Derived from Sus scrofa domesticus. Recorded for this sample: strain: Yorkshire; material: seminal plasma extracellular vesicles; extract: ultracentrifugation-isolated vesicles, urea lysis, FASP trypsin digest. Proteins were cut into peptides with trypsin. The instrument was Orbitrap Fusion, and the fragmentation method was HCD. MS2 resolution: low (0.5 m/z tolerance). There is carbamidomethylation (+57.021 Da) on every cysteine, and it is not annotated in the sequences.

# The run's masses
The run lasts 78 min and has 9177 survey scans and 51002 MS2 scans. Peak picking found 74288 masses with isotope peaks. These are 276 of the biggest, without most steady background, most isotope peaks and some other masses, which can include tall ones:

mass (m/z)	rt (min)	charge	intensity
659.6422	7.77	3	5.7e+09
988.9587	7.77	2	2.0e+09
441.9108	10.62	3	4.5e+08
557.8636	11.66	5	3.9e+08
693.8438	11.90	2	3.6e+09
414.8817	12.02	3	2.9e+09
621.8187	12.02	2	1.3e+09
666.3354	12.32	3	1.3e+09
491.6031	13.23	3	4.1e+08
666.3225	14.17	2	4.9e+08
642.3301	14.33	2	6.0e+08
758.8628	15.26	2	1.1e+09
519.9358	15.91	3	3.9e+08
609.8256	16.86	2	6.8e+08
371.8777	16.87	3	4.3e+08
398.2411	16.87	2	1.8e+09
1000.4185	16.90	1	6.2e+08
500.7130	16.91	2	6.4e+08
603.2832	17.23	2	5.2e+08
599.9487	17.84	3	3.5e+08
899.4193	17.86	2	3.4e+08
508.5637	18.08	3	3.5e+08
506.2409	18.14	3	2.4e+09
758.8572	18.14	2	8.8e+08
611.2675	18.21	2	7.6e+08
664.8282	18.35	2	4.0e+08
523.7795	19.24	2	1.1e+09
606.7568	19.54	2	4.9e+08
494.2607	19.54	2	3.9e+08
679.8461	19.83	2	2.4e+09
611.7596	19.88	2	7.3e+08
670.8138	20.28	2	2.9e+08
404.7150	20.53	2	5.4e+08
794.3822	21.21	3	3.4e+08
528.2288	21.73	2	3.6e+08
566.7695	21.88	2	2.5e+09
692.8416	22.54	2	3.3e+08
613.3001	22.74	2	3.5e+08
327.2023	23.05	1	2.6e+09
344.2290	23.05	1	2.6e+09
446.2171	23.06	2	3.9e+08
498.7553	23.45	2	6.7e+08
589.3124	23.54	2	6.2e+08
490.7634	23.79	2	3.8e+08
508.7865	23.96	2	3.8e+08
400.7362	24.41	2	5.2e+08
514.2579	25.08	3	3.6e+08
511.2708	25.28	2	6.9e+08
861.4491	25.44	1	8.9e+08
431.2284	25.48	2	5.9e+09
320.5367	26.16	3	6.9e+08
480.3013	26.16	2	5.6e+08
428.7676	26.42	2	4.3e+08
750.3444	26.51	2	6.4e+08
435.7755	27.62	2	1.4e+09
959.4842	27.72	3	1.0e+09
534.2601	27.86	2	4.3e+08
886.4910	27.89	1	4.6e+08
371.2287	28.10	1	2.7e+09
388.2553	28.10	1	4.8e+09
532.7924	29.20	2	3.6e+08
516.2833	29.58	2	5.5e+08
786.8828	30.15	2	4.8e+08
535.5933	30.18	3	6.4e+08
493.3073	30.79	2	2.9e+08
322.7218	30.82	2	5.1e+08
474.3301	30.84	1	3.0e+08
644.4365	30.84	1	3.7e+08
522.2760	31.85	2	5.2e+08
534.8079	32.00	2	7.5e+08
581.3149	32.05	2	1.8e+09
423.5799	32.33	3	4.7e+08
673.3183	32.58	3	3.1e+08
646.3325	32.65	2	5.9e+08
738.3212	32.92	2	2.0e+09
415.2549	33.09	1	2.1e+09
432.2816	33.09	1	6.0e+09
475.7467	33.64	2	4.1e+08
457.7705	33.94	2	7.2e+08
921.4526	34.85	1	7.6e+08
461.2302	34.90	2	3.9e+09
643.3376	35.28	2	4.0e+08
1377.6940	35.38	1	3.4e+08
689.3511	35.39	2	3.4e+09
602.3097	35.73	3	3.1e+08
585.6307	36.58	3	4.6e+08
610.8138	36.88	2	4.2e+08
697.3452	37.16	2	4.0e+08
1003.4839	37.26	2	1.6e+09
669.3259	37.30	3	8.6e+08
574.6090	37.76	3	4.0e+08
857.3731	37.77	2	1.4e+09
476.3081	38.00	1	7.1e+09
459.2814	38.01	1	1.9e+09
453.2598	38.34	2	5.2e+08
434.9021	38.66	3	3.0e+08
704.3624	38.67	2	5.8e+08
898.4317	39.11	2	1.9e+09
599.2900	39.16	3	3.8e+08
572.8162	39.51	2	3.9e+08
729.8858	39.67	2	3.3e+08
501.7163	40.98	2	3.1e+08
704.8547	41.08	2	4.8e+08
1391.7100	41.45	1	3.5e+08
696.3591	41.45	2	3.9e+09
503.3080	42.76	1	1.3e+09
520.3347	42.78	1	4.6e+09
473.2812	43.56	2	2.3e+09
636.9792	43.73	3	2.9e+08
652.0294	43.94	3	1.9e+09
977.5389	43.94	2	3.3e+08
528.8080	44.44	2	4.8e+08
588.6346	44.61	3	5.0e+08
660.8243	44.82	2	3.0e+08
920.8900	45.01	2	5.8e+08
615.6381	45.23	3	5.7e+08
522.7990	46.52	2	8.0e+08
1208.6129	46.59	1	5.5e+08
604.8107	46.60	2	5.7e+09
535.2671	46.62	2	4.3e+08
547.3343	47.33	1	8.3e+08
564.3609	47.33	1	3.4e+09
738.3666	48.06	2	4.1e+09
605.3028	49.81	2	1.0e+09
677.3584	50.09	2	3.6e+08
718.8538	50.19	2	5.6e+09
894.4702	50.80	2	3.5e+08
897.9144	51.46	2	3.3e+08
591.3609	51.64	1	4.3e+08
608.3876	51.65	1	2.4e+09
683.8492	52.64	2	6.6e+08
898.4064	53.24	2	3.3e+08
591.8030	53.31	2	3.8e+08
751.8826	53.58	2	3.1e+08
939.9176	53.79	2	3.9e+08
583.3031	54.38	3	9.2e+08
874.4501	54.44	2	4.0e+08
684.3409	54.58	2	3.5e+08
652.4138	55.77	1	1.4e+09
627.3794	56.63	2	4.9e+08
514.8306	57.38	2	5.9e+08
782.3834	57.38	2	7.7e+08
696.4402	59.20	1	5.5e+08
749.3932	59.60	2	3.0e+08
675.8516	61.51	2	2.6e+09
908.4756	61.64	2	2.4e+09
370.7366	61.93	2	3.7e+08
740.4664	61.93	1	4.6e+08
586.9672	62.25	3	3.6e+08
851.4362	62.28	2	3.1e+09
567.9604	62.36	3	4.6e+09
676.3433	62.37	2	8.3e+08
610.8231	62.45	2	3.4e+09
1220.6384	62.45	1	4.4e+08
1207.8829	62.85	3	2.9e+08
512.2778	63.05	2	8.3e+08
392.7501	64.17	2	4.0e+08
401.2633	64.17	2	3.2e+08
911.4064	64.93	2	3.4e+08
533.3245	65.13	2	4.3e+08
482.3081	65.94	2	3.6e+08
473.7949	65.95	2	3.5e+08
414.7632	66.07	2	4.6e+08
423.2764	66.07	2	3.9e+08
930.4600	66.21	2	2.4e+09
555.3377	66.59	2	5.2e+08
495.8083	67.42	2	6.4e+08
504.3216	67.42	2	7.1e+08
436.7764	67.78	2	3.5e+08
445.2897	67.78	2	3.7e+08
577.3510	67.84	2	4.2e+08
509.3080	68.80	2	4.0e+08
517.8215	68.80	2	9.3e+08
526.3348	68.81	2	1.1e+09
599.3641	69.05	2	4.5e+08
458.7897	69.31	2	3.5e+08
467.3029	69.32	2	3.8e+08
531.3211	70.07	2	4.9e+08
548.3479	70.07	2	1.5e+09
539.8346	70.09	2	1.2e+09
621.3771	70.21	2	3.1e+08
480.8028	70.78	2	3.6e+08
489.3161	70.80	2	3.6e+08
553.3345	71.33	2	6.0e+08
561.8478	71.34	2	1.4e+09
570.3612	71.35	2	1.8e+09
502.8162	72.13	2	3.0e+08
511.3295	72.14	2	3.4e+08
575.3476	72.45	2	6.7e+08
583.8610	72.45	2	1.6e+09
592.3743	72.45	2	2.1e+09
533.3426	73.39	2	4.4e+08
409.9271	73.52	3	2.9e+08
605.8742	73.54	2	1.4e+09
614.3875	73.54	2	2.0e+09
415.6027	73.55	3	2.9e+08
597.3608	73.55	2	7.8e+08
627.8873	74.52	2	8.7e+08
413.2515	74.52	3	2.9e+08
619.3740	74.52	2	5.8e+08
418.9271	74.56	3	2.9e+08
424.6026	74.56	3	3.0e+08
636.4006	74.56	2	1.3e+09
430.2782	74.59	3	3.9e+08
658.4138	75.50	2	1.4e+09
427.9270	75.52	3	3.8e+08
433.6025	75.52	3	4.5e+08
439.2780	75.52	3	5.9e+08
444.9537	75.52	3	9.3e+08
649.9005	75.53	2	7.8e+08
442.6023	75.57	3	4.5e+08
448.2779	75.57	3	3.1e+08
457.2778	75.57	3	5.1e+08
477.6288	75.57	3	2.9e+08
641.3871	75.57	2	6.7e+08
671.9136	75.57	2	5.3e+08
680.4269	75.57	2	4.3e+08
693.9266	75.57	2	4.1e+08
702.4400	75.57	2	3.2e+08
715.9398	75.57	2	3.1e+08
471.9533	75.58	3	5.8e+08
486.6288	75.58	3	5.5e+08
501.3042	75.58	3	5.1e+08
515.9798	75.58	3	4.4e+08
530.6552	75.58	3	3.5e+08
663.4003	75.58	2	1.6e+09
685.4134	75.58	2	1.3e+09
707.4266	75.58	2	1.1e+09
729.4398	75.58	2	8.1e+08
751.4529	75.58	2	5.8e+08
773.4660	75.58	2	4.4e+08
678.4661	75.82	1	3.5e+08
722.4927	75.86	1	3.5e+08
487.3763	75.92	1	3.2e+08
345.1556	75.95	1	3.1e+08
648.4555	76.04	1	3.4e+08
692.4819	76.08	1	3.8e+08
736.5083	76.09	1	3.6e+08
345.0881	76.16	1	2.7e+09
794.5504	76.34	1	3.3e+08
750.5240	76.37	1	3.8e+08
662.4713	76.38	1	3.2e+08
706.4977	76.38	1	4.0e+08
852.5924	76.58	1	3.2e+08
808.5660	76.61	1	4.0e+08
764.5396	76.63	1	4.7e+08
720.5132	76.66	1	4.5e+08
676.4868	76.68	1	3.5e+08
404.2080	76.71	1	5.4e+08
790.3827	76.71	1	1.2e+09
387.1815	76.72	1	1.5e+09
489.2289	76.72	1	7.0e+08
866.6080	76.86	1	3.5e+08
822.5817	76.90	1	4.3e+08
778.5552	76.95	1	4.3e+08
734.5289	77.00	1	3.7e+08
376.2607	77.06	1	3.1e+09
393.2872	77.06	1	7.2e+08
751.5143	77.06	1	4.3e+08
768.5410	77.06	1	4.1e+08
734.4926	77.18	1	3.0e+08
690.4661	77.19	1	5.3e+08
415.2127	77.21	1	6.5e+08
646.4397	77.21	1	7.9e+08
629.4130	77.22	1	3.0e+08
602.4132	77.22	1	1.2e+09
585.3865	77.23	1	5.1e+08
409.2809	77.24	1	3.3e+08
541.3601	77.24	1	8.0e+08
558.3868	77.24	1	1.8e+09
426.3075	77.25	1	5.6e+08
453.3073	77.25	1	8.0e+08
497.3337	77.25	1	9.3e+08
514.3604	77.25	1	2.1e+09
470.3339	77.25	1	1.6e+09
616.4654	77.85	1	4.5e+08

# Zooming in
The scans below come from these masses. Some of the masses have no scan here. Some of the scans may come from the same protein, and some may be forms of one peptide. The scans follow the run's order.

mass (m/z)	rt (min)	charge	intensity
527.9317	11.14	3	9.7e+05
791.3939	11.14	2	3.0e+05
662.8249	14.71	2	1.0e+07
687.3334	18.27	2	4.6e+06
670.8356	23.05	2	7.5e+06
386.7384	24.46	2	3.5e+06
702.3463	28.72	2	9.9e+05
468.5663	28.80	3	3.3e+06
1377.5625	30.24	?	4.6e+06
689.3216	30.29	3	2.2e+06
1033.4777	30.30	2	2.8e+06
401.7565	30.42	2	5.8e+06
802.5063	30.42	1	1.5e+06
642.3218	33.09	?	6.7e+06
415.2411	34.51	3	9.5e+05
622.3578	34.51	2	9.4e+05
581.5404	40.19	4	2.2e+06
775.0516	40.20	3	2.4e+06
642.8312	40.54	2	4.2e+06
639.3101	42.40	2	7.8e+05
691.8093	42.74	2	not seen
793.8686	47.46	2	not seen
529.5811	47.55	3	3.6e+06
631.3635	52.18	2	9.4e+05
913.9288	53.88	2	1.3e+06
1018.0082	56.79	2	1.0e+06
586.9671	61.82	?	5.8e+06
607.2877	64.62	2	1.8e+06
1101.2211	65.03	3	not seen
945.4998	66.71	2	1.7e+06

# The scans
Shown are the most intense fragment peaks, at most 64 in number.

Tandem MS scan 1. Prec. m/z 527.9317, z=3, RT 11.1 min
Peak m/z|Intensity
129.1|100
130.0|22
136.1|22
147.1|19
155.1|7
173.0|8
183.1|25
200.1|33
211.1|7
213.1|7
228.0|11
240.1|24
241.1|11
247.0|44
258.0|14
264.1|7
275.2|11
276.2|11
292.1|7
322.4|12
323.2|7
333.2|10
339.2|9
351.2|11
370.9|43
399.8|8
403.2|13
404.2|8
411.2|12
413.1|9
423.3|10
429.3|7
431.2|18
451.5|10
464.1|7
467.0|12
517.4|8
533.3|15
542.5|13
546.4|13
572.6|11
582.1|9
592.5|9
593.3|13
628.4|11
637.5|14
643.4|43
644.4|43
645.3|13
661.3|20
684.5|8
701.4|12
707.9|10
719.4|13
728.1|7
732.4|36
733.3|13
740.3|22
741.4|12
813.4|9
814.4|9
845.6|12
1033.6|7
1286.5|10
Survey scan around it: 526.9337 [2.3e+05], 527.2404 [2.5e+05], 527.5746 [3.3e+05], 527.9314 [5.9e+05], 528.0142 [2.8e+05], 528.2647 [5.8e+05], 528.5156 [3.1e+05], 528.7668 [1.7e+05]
Top candidate: QYQETSLAQEKEK
How sure: very strong, 99%
Matched peaks: y1-H2O 129.1, immonium Y 136.1, y1 147.1, a2 264.1, b2-NH3 or b4^2+ 275.2, y2 276.2, b2 292.1, b3-NH3 403.2, y7^2+ 423.3, y11^3+ 431.2, y8^2+ 467.0, y9^2+ 517.4, y4 533.3, y10^2+ 582.1, y5-H2O 643.4, y5-NH3 644.4, y5-NH3 isotope 645.3, y5 661.3, y6 732.4, y6 isotope 733.3, y7 845.6, y9 1033.6

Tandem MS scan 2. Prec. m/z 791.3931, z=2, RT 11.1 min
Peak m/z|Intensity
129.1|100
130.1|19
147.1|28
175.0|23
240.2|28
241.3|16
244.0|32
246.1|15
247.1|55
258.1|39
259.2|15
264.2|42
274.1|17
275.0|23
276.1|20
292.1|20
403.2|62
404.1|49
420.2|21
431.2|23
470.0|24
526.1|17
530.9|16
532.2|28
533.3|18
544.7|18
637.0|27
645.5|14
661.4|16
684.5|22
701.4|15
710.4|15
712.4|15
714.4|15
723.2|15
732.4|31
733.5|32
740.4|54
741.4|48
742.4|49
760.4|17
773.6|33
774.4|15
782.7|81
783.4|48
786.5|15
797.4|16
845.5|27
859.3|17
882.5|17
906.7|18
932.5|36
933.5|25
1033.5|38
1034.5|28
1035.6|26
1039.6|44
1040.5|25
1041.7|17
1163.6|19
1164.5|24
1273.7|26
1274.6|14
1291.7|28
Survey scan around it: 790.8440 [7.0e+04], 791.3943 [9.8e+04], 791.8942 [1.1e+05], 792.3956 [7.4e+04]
Same neutral mass as scan 1, at another charge and at about the same time. The peaks in common include that scan's b2, y1, y4, y5, y6, y7 and y9.
Top candidate: QYQETSLAQEKEK
How sure: very strong, 99%
Matched peaks: y1-H2O 129.1, y1 147.1, y2-H2O 258.1, a2 264.2, b2-H2O 274.1, b2-NH3 275.0, b2 292.1, b3-NH3 403.2, b3 420.2, b4-NH3 532.2, y4 533.3, y5 661.4, y6-H2O 714.4, y6 732.4, prec-H2O^2+ 782.7, y7 845.5, y8 932.5, y8 isotope 933.5, y9 1033.5, y9 isotope 1034.5

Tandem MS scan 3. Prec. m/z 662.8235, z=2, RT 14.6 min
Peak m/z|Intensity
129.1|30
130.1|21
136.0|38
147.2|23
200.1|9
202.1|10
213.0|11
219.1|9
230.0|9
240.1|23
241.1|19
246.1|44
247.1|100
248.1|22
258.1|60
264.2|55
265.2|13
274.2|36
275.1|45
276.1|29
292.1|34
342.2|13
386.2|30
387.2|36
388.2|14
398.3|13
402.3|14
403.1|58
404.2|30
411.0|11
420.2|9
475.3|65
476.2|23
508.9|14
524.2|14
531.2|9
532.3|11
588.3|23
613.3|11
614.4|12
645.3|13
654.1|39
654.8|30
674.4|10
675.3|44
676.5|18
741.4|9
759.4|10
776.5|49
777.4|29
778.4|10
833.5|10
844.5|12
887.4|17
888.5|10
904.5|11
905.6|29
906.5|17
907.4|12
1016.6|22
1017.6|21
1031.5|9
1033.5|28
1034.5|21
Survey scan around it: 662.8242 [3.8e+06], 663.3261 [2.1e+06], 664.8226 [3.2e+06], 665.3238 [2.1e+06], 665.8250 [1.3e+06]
Relative to scan 2, this peptide measures about 257.14 Da lighter. Recurring here: that scan's b2, b3 and y1. Moved by the same mass: scan 2's y4 to 276.1 (y2 here), y6 to 475.3 (y4 here), y7 to 588.3 (y5 here), y8 to 675.3 (y6 here), y9 to 776.5 (y7 here).
Top candidate: QYQETSLAQEK
How sure: very strong, 99%
Matched peaks: y1-H2O 129.1, immonium Y 136.0, y1 147.2, y2-H2O 258.1, a2 264.2, b2-H2O 274.2, b2-NH3 275.1, y2 276.1, b2 292.1, y3-H2O 386.2, y3-NH3 387.2, b3-NH3 403.1, b3 420.2, y4 475.3, y4 isotope 476.2, b4-H2O 531.2, y5 588.3, prec-H2O^2+ 654.1, prec-NH3^2+ 654.8, y6 675.3, y6 isotope 676.5, y7-NH3 759.4, y7 776.5, y7 isotope 777.4, y8-H2O 887.4, y8-H2O isotope 888.5, b8-NH3 904.5, y8 905.6, y8 isotope 906.5, b9-H2O 1031.5, y9 1033.5, y9 isotope 1034.5

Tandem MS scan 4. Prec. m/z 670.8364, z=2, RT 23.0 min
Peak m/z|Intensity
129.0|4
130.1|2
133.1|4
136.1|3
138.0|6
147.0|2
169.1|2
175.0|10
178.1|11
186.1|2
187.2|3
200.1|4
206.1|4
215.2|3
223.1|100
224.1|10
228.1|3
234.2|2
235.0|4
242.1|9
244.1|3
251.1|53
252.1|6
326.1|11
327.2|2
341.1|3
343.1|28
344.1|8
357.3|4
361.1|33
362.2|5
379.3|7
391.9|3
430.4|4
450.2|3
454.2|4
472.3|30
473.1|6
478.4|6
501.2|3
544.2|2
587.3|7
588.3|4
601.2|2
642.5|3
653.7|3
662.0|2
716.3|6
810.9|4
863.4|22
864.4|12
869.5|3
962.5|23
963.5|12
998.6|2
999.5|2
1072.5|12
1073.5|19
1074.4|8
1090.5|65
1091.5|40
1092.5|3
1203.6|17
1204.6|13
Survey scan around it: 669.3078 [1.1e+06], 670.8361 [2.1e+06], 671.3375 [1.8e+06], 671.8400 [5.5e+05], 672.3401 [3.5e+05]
Top candidate: HIQVFEDEPAR
How sure: very strong, 99%
Matched peaks: y1 175.0, a2 223.1, y2-H2O 228.1, b2 251.1, y3-NH3 326.1, y3 343.1, b3-H2O 361.1, b3 379.3, a4 450.2, y4-H2O 454.2, y4 472.3, y4 isotope 473.1, b4 478.4, y5 587.3, y5 isotope 588.3, prec-H2O^2+ 662.0, y6 716.3, y7 863.4, y7 isotope 864.4, b7 869.5, y8 962.5, y8 isotope 963.5, b8 998.6, y9-H2O 1072.5, y9-NH3 1073.5, y9-NH3 isotope 1074.4, y9 1090.5, y9 isotope 1091.5, y10 1203.6, y10 isotope 1204.6

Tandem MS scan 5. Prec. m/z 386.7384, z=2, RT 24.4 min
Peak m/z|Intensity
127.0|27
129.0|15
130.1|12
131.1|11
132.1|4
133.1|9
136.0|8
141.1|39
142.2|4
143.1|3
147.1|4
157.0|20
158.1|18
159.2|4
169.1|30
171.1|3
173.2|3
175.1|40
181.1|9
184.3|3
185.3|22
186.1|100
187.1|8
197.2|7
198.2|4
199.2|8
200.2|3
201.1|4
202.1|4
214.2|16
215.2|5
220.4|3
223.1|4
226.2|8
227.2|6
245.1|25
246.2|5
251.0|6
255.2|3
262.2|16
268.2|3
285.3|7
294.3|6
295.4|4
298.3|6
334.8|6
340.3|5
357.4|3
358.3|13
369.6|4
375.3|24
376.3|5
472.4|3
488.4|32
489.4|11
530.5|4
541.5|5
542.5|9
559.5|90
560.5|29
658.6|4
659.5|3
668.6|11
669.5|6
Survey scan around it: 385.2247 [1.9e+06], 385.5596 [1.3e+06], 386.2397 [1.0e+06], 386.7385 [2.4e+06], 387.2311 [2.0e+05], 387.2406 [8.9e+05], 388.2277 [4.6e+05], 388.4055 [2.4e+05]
Top candidate: NVALLSR
How sure: very strong, 99%
Matched peaks: y1 175.1, a2 186.1, b2-NH3 197.2, b2 214.2, y2-NH3 or y4^2+ 245.1, y2 262.2, b3-NH3 268.2, b3 285.3, y3-H2O 357.4, y3-NH3 358.3, y3 375.3, y3 isotope 376.3, y4 488.4, y4 isotope 489.4, y5-H2O 541.5, y5 559.5, y5 isotope 560.5

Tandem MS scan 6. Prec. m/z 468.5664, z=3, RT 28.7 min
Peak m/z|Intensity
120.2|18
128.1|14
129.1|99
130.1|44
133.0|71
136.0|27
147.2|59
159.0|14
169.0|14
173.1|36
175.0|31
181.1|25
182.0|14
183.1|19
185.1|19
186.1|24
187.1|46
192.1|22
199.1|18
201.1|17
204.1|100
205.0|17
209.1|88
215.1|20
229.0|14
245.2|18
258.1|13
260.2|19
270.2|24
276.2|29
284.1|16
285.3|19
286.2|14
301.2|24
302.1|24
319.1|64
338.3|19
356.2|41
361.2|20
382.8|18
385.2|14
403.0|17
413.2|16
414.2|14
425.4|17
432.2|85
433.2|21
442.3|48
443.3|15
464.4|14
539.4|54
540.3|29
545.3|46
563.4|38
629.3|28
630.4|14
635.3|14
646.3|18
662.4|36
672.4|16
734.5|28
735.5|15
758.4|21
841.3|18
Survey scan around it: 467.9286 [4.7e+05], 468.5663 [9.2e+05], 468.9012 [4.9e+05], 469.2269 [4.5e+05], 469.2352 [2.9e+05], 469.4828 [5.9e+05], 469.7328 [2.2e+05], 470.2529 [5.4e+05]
Top candidate: AHFGTDETILDGK
How sure: very strong, 99%
Matched peaks: y1-H2O 129.1, y1 147.2, a2 181.1, y2 204.1, b2 209.1, y3 319.1, b3 356.2, a4 385.2, b4 413.2, y4 432.2, y4 isotope 433.2, y5 545.3, b6 or b12^2+ 629.3, y6 646.3, y7-NH3 or b7 758.4, b8-H2O 841.3

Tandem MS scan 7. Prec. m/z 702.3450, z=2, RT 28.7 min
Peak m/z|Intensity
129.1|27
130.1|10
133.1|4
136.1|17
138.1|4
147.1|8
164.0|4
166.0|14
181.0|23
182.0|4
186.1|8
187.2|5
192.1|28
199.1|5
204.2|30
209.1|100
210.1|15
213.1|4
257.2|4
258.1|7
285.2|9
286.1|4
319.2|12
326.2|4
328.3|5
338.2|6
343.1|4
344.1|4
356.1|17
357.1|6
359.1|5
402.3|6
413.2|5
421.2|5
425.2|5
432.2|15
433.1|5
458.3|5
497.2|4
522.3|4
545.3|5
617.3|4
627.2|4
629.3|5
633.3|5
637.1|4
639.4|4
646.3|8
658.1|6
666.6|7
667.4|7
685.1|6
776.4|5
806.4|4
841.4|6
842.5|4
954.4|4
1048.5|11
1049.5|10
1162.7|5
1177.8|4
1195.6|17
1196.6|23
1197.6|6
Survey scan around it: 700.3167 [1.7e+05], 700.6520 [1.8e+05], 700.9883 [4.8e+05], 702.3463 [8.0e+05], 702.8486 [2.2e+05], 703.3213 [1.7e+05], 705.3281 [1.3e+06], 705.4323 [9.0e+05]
The same neutral mass as scan 6, at another charge and at about the same time. The peaks in common include scan 6's b3, b4, y1, y2, y3, y4, y5 and y6.
Top candidate: AHFGTDETILDGK
How sure: very strong, 99%
Matched peaks: y1-H2O 129.1, y1 147.1, a2 181.0, y2-H2O 186.1, b2-NH3 192.1, y2 204.2, b2 209.1, y3 319.2, a3 328.3, b3-H2O 338.2, b3 356.1, b4 413.2, y4 432.2, y4 isotope 433.1, y5 545.3, y6 646.3, b8-H2O 841.4, b8-H2O isotope 842.5, b9-H2O 954.4, y10 1048.5, y11 1195.6

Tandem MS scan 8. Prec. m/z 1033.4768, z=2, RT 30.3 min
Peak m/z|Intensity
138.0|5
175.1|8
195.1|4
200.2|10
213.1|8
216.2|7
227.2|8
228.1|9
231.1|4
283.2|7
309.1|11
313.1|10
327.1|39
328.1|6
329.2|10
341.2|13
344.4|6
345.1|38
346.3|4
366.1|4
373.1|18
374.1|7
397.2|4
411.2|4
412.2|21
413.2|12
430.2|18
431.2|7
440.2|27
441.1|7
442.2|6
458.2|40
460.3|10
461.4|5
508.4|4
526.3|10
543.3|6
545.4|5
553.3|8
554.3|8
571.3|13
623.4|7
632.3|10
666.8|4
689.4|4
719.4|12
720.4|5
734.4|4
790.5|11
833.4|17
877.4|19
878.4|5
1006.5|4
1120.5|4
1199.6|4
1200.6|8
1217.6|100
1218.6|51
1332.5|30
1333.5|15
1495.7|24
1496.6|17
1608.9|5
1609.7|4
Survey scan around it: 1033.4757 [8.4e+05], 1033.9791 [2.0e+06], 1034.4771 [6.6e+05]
Top candidate: ETNLLYDPNESASSNQQR
How sure: very strong, 99%
Matched peaks: y1 175.1, b2-H2O 213.1, b2 231.1, b3-H2O 327.1, b3 345.1, a4 430.2, y3 431.2, b4-H2O 440.2, b4 458.2, a5 543.3, y4 545.4, b5-H2O 553.3, b5-NH3 554.3, b5 571.3, y5 632.3, y12^2+ 666.8, y6 719.4, y6 isotope 720.4, b6 734.4, y7 790.5, y8 877.4, y8 isotope 878.4, y9 1006.5, y10 1120.5, y11-H2O 1199.6, y11-NH3 1200.6, y11 1217.6, y11 isotope 1218.6, y12 1332.5, y12 isotope 1333.5, y13 1495.7, y13 isotope 1496.6

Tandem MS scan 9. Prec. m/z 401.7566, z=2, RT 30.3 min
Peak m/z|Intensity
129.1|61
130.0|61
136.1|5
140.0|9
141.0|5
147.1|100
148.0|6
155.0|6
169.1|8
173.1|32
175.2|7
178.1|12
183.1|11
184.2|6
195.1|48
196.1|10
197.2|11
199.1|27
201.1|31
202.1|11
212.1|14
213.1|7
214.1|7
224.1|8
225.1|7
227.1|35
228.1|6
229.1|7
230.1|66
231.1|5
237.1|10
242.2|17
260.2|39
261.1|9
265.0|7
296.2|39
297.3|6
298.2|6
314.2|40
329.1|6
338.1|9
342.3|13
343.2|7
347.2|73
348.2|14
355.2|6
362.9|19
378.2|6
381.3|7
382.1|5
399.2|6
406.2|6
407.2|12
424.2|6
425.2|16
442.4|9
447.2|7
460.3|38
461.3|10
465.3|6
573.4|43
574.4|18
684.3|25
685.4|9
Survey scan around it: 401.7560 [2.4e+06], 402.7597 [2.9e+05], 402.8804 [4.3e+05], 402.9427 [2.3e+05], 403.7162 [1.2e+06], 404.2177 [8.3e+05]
Top candidate: TQLLSIK
How sure: very strong, 99%
Matched peaks: y1-H2O 129.1, y1 147.1, b2-H2O 212.1, b2 230.1, y2-H2O 242.2, y2 260.2, y3-H2O 329.1, b3 343.2, y3 347.2, y4 460.3, y4 isotope 461.3, y5 573.4, y5 isotope 574.4

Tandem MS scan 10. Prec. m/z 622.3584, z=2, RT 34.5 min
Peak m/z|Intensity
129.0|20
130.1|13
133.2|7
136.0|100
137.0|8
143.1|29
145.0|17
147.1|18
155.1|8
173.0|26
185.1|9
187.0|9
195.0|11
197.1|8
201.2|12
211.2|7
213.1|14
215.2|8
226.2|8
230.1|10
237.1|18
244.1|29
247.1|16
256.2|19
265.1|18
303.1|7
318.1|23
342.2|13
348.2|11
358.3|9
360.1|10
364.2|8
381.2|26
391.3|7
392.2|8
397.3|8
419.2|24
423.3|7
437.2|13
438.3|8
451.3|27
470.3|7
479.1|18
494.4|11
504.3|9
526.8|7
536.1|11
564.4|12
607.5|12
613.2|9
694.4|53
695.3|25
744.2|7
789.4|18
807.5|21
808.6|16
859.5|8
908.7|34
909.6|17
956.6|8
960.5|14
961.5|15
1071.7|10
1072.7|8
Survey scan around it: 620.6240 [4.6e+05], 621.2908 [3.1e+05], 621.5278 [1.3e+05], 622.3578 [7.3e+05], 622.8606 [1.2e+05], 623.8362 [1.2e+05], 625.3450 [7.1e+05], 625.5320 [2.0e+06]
Top candidate: ATYTISIIHPK
How sure: very strong, 99%
Matched peaks: y1-H2O 129.0, immonium Y 136.0, a2 145.0, y1 147.1, b2-H2O 155.1, b2 173.0, y2-H2O 226.2, y2 244.1, b3-H2O 318.1, y3-NH3 364.2, y3 381.2, b4-H2O 419.2, b4 437.2, y4 494.4, y5 607.5, y6 694.4, y6 isotope 695.3, y7 807.5, y8 908.7, y8 isotope 909.6, y9 1071.7, y9 isotope 1072.7

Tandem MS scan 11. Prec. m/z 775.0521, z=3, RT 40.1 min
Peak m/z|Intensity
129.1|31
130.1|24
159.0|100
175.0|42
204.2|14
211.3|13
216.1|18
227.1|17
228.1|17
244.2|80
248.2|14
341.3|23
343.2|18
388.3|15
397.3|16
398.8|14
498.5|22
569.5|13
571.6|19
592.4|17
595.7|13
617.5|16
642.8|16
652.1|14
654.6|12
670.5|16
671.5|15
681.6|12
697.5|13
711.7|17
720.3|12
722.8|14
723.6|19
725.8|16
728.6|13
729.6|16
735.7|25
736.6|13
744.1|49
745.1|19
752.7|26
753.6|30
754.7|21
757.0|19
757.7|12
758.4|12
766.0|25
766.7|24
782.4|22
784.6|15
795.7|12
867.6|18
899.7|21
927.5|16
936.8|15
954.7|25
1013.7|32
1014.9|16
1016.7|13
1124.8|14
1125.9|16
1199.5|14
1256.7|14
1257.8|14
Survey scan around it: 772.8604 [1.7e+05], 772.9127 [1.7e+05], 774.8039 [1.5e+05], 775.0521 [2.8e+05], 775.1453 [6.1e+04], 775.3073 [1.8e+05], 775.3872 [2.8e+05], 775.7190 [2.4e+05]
Top candidate: DQVKPIADSLGWNDNGDHLTK
How sure: very strong, 99%
Matched peaks: y1-H2O 129.1, immonium W 159.0, b2 244.2, y2 248.2, b6^2+ 341.3, b3 343.2, y4 498.5, y6 670.5, b6 681.6, b7 752.7, y7 784.6, b8 867.6, y8 899.7, b9 954.7, y9 1013.7, y9 isotope 1014.9, b11 1124.8, y11 1256.7, y11 isotope 1257.8

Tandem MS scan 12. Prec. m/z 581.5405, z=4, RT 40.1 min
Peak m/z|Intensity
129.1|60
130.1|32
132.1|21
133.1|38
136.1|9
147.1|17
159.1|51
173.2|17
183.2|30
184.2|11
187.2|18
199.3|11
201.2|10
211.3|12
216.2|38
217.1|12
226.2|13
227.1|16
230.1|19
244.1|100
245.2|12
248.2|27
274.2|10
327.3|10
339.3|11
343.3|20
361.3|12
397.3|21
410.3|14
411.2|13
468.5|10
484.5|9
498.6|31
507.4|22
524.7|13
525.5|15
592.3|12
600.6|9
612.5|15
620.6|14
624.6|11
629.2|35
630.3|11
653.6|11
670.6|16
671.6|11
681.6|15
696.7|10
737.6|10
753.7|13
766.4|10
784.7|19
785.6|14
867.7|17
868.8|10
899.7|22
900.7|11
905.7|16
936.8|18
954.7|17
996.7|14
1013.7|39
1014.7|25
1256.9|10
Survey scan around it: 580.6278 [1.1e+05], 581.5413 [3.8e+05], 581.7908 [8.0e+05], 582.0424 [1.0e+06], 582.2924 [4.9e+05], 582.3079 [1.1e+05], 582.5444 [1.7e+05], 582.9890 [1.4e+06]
Same neutral mass as scan 11, at another charge and at about the same time. Recurring here: scan 11's b9, y2, y4, y6, y7, y8, y9 and y11.
Top candidate: DQVKPIADSLGWNDNGDHLTK
How sure: very strong, 99%
Matched peaks: y1 147.1, immonium W 159.1, a2 216.2, b2-H2O 226.2, b2 244.1, y2 248.2, b3 343.3, y3 361.3, y4 498.6, y9^2+ 507.4, y10^2+ 600.6, y11^2+ 629.2, y6-NH3 or a6 653.6, y6 670.6, b6 681.6, y7 784.7, b8 867.7, b8 isotope 868.8, y8 899.7, y8 isotope 900.7, b9-H2O 936.8, b9 954.7, y9-NH3 996.7, y9 1013.7, y9 isotope 1014.7, y11 1256.9

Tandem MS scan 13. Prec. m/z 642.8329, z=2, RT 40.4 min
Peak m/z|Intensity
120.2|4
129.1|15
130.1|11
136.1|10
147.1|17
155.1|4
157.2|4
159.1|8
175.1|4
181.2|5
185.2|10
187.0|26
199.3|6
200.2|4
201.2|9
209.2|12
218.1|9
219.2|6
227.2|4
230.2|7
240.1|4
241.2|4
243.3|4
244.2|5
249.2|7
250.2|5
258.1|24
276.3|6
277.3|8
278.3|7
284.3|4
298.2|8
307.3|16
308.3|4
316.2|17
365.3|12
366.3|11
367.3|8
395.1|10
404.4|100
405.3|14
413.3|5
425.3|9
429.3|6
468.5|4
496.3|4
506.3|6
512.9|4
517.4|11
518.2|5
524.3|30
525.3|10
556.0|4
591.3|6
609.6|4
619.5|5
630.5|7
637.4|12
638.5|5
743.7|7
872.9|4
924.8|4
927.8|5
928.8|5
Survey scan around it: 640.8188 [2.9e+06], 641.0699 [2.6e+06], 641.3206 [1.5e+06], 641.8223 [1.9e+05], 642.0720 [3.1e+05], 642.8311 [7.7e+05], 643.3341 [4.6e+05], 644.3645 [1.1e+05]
Top candidate: EPGEELLIPCK
How sure: very strong, 99%
Matched peaks: y1-H2O 129.1, y1 147.1, a2 199.3, b2-H2O 209.2, b2 227.2, b3 284.3, y2 307.3, b4-H2O 395.1, y3 404.4, y3 isotope 405.3, b4 413.3, y4 517.4, b5-H2O 524.3, b5-H2O isotope 525.3, y5 630.5, b6-H2O 637.4, b6-H2O isotope 638.5, y6 743.7

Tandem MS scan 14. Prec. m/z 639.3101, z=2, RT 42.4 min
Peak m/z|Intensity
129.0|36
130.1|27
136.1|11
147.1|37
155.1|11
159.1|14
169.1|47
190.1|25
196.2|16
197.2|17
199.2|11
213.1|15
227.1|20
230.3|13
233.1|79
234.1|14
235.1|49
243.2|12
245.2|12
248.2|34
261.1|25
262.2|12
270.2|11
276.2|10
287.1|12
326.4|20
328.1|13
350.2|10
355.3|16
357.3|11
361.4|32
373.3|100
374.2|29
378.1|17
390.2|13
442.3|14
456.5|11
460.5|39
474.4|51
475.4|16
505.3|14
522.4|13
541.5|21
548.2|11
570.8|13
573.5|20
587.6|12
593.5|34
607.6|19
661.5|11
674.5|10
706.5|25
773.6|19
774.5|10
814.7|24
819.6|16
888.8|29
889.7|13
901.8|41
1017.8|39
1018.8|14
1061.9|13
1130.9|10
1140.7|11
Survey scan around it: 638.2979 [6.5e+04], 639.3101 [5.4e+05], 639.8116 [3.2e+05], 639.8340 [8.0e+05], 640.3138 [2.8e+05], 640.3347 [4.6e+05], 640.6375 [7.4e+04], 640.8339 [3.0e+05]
Top candidate: M[Oxidation]LEDWITPEK
How sure: very strong, 99%
Matched peaks: y1 147.1, immonium W 159.1, a2 233.1, b2-H2O 243.2, b2 261.1, y2 276.2, y3-H2O 355.3, y3 373.3, y3 isotope 374.2, b3 390.2, y4 474.4, y4 isotope 475.4, b4 505.3, y5 587.6, y6 773.6, y6 isotope 774.5, y7 888.8, y7 isotope 889.7, y8 1017.8, y8 isotope 1018.8, y9 1130.9

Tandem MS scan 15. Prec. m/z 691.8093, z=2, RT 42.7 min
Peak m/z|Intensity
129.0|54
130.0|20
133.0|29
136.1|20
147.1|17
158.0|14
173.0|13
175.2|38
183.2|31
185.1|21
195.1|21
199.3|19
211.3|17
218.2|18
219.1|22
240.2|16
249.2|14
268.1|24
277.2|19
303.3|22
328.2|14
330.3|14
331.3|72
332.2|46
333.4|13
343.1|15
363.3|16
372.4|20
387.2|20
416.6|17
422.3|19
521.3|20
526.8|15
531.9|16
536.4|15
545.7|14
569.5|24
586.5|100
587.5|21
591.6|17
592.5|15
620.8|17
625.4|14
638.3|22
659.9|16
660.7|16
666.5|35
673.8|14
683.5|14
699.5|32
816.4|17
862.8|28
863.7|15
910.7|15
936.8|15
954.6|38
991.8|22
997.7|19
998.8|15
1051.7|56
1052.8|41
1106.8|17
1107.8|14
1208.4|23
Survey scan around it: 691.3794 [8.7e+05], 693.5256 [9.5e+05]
Top candidate: M[Oxidation]EDEYLPWQR
How sure: very strong, 99%
Matched peaks: immonium Y 136.1, y1 175.2, a2 249.2, b2 277.2, y2 303.3, b4 521.3, y4 586.5, y4 isotope 587.5, y5 699.5, y7 991.8

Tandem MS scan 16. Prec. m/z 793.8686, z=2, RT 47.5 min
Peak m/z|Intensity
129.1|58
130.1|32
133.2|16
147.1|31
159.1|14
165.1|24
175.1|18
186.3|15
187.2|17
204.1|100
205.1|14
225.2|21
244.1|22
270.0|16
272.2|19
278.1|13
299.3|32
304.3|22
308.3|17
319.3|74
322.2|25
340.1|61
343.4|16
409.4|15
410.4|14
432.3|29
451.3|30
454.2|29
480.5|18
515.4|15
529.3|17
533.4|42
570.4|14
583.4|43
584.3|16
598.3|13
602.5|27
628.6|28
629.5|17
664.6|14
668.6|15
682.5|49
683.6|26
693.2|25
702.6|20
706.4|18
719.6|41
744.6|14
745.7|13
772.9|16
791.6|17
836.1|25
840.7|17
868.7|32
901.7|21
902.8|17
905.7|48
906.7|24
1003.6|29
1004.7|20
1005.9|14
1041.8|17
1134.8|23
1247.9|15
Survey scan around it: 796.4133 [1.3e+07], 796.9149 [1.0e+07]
Top candidate: DSHNEVWWTIDGK
How sure: very strong, 99%
Matched peaks: y1-H2O 129.1, y1 147.1, immonium W 159.1, a2 175.1, y2-H2O 186.3, y2-NH3 187.2, y2 204.1, y3 319.3, b3-H2O 322.2, b3 340.1, y4 432.3, b4 454.2, y5-H2O 515.4, y5 533.4, b5 583.4, b5 isotope 584.3, b6 682.5, b6 isotope 683.6, y11^2+ 693.2, y6 719.6, b7 868.7, y7 905.7, y7 isotope 906.7, y10 1247.9

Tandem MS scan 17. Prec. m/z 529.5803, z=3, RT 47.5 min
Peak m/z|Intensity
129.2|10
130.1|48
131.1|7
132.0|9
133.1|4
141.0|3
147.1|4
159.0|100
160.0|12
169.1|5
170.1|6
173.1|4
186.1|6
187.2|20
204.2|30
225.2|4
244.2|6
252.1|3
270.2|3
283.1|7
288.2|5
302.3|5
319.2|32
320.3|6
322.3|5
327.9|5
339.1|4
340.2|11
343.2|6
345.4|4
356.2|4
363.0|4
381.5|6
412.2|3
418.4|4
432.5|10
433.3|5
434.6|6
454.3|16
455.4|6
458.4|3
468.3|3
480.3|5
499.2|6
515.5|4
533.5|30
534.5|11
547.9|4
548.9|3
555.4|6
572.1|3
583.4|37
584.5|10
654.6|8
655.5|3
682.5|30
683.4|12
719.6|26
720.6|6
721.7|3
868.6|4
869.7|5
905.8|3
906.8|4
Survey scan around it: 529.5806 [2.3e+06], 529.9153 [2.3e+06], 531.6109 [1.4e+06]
The same neutral mass as scan 16, in a different charge state and at about the same time. The peaks in common include that scan's b6, b7, y1, y2, y3, y4, y5 and y6.
Top candidate: DSHNEVWWTIDGK
How sure: very strong, 99%
Matched peaks: y1-H2O 129.2, y1 147.1, immonium W 159.0, y2-NH3 187.2, y2 204.2, y3 319.2, b3-H2O 322.3, b3 340.2, y4 432.5, b4 454.3, b4 isotope 455.4, y5-H2O 515.5, y5 533.5, y5 isotope 534.5, b5 583.4, b5 isotope 584.5, b6 682.5, b6 isotope 683.4, y6 719.6, y6 isotope 720.6, b7 868.6

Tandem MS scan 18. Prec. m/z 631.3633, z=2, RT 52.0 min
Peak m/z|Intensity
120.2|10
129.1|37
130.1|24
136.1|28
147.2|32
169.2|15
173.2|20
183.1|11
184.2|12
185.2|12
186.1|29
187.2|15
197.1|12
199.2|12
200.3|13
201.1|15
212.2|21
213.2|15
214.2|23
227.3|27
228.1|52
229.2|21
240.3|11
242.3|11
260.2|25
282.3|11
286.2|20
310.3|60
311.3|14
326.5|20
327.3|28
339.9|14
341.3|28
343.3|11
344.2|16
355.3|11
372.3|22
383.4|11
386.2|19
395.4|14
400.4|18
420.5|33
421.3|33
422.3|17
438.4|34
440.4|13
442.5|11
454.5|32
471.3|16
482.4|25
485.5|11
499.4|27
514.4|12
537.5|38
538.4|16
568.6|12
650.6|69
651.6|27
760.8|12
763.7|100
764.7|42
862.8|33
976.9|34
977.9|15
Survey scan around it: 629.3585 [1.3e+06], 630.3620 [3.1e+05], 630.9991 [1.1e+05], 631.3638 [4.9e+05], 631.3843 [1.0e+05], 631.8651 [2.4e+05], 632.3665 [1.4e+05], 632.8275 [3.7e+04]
Top candidate: GN[Deamidated]INVILVQYK
How sure: very strong, 99%
Matched peaks: y1 147.2, b2 173.2, b3 286.2, y2 310.3, a4 372.3, b4-NH3 383.4, b4 400.4, y3-H2O 420.5, y3 438.4, b5-NH3 482.4, b5 499.4, y4 537.5, y4 isotope 538.4, y5 650.6, y5 isotope 651.6, y6 763.7, y6 isotope 764.7, y7 862.8, y8 976.9, y8 isotope 977.9

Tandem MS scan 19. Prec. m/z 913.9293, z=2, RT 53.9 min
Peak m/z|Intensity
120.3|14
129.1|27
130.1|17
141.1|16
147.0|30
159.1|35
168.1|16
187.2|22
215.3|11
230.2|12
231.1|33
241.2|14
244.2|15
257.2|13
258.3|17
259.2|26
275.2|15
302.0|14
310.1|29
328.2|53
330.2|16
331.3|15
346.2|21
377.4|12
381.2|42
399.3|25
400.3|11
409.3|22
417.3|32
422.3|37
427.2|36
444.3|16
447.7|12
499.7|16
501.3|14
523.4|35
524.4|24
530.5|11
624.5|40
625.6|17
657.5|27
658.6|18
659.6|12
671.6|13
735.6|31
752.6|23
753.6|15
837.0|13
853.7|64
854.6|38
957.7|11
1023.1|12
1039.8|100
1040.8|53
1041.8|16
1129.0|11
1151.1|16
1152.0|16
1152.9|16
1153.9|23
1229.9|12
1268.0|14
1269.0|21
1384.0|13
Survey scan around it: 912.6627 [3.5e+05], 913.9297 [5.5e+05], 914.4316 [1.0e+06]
Top candidate: EESVDDIWTQTTFQK
How sure: very strong, 99%
Matched peaks: immonium F 120.3, y1 147.0, immonium W 159.1, a2 231.1, b2-H2O 241.2, y2-H2O 257.2, y2-NH3 258.3, b2 259.2, y2 275.2, b3-H2O 328.2, b3 346.2, a4 417.3, y3 422.3, b4-H2O or y7^2+ 427.2, y4 523.4, y5 624.5, y5 isotope 625.6, b6-H2O 657.5, y6 752.6, y7 853.7, y7 isotope 854.6, y8 1039.8, y8 isotope 1040.8, y9 1152.9, y10 1268.0

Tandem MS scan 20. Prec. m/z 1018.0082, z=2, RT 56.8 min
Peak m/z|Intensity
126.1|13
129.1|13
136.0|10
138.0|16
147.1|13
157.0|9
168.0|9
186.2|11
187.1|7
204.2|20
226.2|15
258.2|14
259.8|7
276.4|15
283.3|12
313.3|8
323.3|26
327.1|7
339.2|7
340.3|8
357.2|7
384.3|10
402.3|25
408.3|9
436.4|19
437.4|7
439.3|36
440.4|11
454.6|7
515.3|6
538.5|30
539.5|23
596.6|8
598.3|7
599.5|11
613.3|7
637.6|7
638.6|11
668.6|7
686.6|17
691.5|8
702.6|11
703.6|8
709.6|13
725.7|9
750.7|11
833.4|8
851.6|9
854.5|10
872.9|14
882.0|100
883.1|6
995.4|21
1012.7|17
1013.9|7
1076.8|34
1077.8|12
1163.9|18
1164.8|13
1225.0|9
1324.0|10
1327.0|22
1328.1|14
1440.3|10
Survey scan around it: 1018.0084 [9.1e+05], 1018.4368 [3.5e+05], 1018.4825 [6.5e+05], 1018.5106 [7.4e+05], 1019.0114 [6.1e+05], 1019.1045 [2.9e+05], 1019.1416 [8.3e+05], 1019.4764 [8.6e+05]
Top candidate: DASPPQIYSPNDLVVYEK
How sure: very strong, 99%
Matched peaks: y2 276.4, y3 439.3, y4 538.5, b6 596.6, y5 637.6, b7-H2O 691.5, b7 709.6, y6 750.7, b8-H2O 854.5, y15^2+ 882.0, y9 1076.8, y9 isotope 1077.8, y10 1163.9, y10 isotope 1164.8, y11 1327.0, y11 isotope 1328.1

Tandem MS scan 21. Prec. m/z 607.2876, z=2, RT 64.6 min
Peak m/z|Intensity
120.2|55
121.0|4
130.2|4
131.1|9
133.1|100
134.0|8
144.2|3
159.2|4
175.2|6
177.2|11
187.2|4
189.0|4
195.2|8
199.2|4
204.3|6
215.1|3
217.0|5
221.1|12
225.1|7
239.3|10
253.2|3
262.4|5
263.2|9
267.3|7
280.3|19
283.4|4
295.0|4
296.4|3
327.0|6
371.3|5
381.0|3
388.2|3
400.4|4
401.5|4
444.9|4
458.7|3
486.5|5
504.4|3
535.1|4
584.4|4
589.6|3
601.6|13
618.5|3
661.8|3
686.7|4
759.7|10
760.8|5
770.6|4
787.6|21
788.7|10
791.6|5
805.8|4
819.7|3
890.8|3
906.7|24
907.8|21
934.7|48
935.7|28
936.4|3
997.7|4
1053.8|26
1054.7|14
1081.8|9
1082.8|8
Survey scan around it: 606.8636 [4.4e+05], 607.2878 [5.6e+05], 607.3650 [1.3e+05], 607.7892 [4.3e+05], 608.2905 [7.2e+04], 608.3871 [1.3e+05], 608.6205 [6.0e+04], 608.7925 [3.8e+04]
Top candidate: DTIRDWFFN
How sure: very strong, 99%
Matched peaks: immonium F 120.2, y1 133.1, b2-H2O 199.2, y2-H2O 262.4, y2-NH3 263.2, y2 280.3, b4 486.5, b5-NH3 584.4, b5 601.6, a6 759.7, b6-NH3 770.6, b6 787.6, b6 isotope 788.7, a7 906.7, b7 934.7, b7 isotope 935.7, y7 997.7, a8 1053.8, b8 1081.8, b8 isotope 1082.8

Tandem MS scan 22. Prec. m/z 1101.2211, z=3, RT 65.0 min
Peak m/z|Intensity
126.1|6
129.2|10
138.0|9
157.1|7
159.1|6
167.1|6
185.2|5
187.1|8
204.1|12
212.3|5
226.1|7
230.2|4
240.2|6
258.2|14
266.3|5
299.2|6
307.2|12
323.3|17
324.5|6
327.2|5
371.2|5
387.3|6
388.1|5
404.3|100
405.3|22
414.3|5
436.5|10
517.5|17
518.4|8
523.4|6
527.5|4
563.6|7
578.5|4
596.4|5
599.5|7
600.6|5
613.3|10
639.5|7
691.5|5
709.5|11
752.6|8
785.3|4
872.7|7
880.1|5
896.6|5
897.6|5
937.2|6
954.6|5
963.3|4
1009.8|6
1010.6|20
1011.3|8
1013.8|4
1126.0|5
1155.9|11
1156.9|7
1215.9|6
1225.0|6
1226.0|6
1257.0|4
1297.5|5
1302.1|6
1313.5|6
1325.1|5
Top candidate: DASPPQIYSPNDLVVYEKEPGEELLIPCK isolated at M+1
How sure: strong, 90%
Matched peaks: y1-H2O 129.2, b3^2+ 138.0, a2 159.1, b2 187.1, y2 307.2, b4 371.2, y3 404.3, y3 isotope 405.3, y4 517.5, y4 isotope 518.4, b6 596.4, b7-H2O 691.5, b7 709.5, y10 1155.9, y10 isotope 1156.9

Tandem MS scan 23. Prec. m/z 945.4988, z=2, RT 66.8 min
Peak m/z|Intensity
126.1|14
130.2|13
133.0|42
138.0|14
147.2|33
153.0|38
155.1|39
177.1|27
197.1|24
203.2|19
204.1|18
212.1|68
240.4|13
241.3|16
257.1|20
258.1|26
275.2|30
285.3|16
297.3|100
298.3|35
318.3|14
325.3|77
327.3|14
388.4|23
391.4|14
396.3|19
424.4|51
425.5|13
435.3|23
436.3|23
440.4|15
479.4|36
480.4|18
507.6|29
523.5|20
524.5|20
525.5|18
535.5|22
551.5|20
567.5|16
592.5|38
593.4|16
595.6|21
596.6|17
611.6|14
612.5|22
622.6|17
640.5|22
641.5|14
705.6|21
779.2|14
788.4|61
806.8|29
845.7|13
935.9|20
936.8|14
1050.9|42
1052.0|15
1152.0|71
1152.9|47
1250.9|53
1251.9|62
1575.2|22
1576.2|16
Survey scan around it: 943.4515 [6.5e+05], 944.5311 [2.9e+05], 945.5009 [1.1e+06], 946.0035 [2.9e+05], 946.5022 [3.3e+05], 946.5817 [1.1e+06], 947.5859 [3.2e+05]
Top candidate: DSLPGGIVTDETLGFIQK
How sure: very strong, 99%
Matched peaks: y1 147.2, b2 203.2, y2 275.2, y3 388.4, y4 535.5, y5 592.5, y5 isotope 593.4, a7 612.5, b7-H2O 622.6, b7 640.5, y6 705.6, y15^2+ 788.4, y7 806.8, y8 935.9, y9 1050.9, y9 isotope 1052.0, y10 1152.0, y10 isotope 1152.9, y11 1250.9, y15 1575.2, y15 isotope 1576.2

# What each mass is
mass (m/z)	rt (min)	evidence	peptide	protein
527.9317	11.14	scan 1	QYQETSLAQEKEK	ENPEP
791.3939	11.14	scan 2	QYQETSLAQEKEK	ENPEP
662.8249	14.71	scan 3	QYQETSLAQEK	ENPEP
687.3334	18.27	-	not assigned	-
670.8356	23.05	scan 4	HIQVFEDEPAR	IL1RAP
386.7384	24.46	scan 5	NVALLSR	ENPEP
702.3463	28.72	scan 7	AHFGTDETILDGK	IL1RAP
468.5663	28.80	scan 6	AHFGTDETILDGK	IL1RAP
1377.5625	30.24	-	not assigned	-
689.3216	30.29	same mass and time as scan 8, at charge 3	ETNLLYDPNESASSNQQR	ENPEP
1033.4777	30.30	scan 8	ETNLLYDPNESASSNQQR	ENPEP
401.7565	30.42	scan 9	TQLLSIK	IL1RAP
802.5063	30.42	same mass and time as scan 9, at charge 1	TQLLSIK	IL1RAP
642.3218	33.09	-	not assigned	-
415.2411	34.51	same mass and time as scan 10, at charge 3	ATYTISIIHPK	ENPEP
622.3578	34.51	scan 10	ATYTISIIHPK	ENPEP
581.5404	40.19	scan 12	DQVKPIADSLGWNDNGDHLTK	ENPEP
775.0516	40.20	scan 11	DQVKPIADSLGWNDNGDHLTK	ENPEP
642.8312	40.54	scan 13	EPGEELLIPCK	IL1RAP
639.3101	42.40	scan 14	M[Oxidation]LEDWITPEK	ENPEP
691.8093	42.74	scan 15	M[Oxidation]EDEYLPWQR	ENPEP
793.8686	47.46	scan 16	DSHNEVWWTIDGK	IL1RAP
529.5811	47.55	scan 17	DSHNEVWWTIDGK	IL1RAP
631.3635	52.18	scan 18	GN[Deamidated]INVILVQYK	IL1RAP
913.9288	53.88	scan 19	EESVDDIWTQTTFQK	ENPEP
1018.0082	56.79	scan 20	DASPPQIYSPNDLVVYEK	IL1RAP
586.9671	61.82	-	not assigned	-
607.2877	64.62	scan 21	DTIRDWFFN	ENPEP
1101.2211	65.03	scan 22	DASPPQIYSPNDLVVYEKEPGEELLIPCK isolated at M+1	IL1RAP
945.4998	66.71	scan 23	DSLPGGIVTDETLGFIQK	IL1RAP

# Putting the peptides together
- Scans 1, 2, 3, 5, 8, 10, 11, 12, 14, 15, 19 and 21: 10 peptides of Glutamyl aminopeptidase (ENPEP, Q95334). These scans cover residues 231-241, 254-268, 359-376, 478-487, 675-684, 712-732, 796-808, 818-824 and 934-942 of its 942 residues.
- Scans 4, 6, 7, 9, 13, 16, 17, 18, 20, 22 and 23: 9 peptides of Interleukin-1 receptor accessory protein (IL1RAP, A0A0B8RVT3). These scans cover residues 34-44, 239-267, 275-287, 313-319, 389-401, 441-458 and 492-502 of its 568 residues.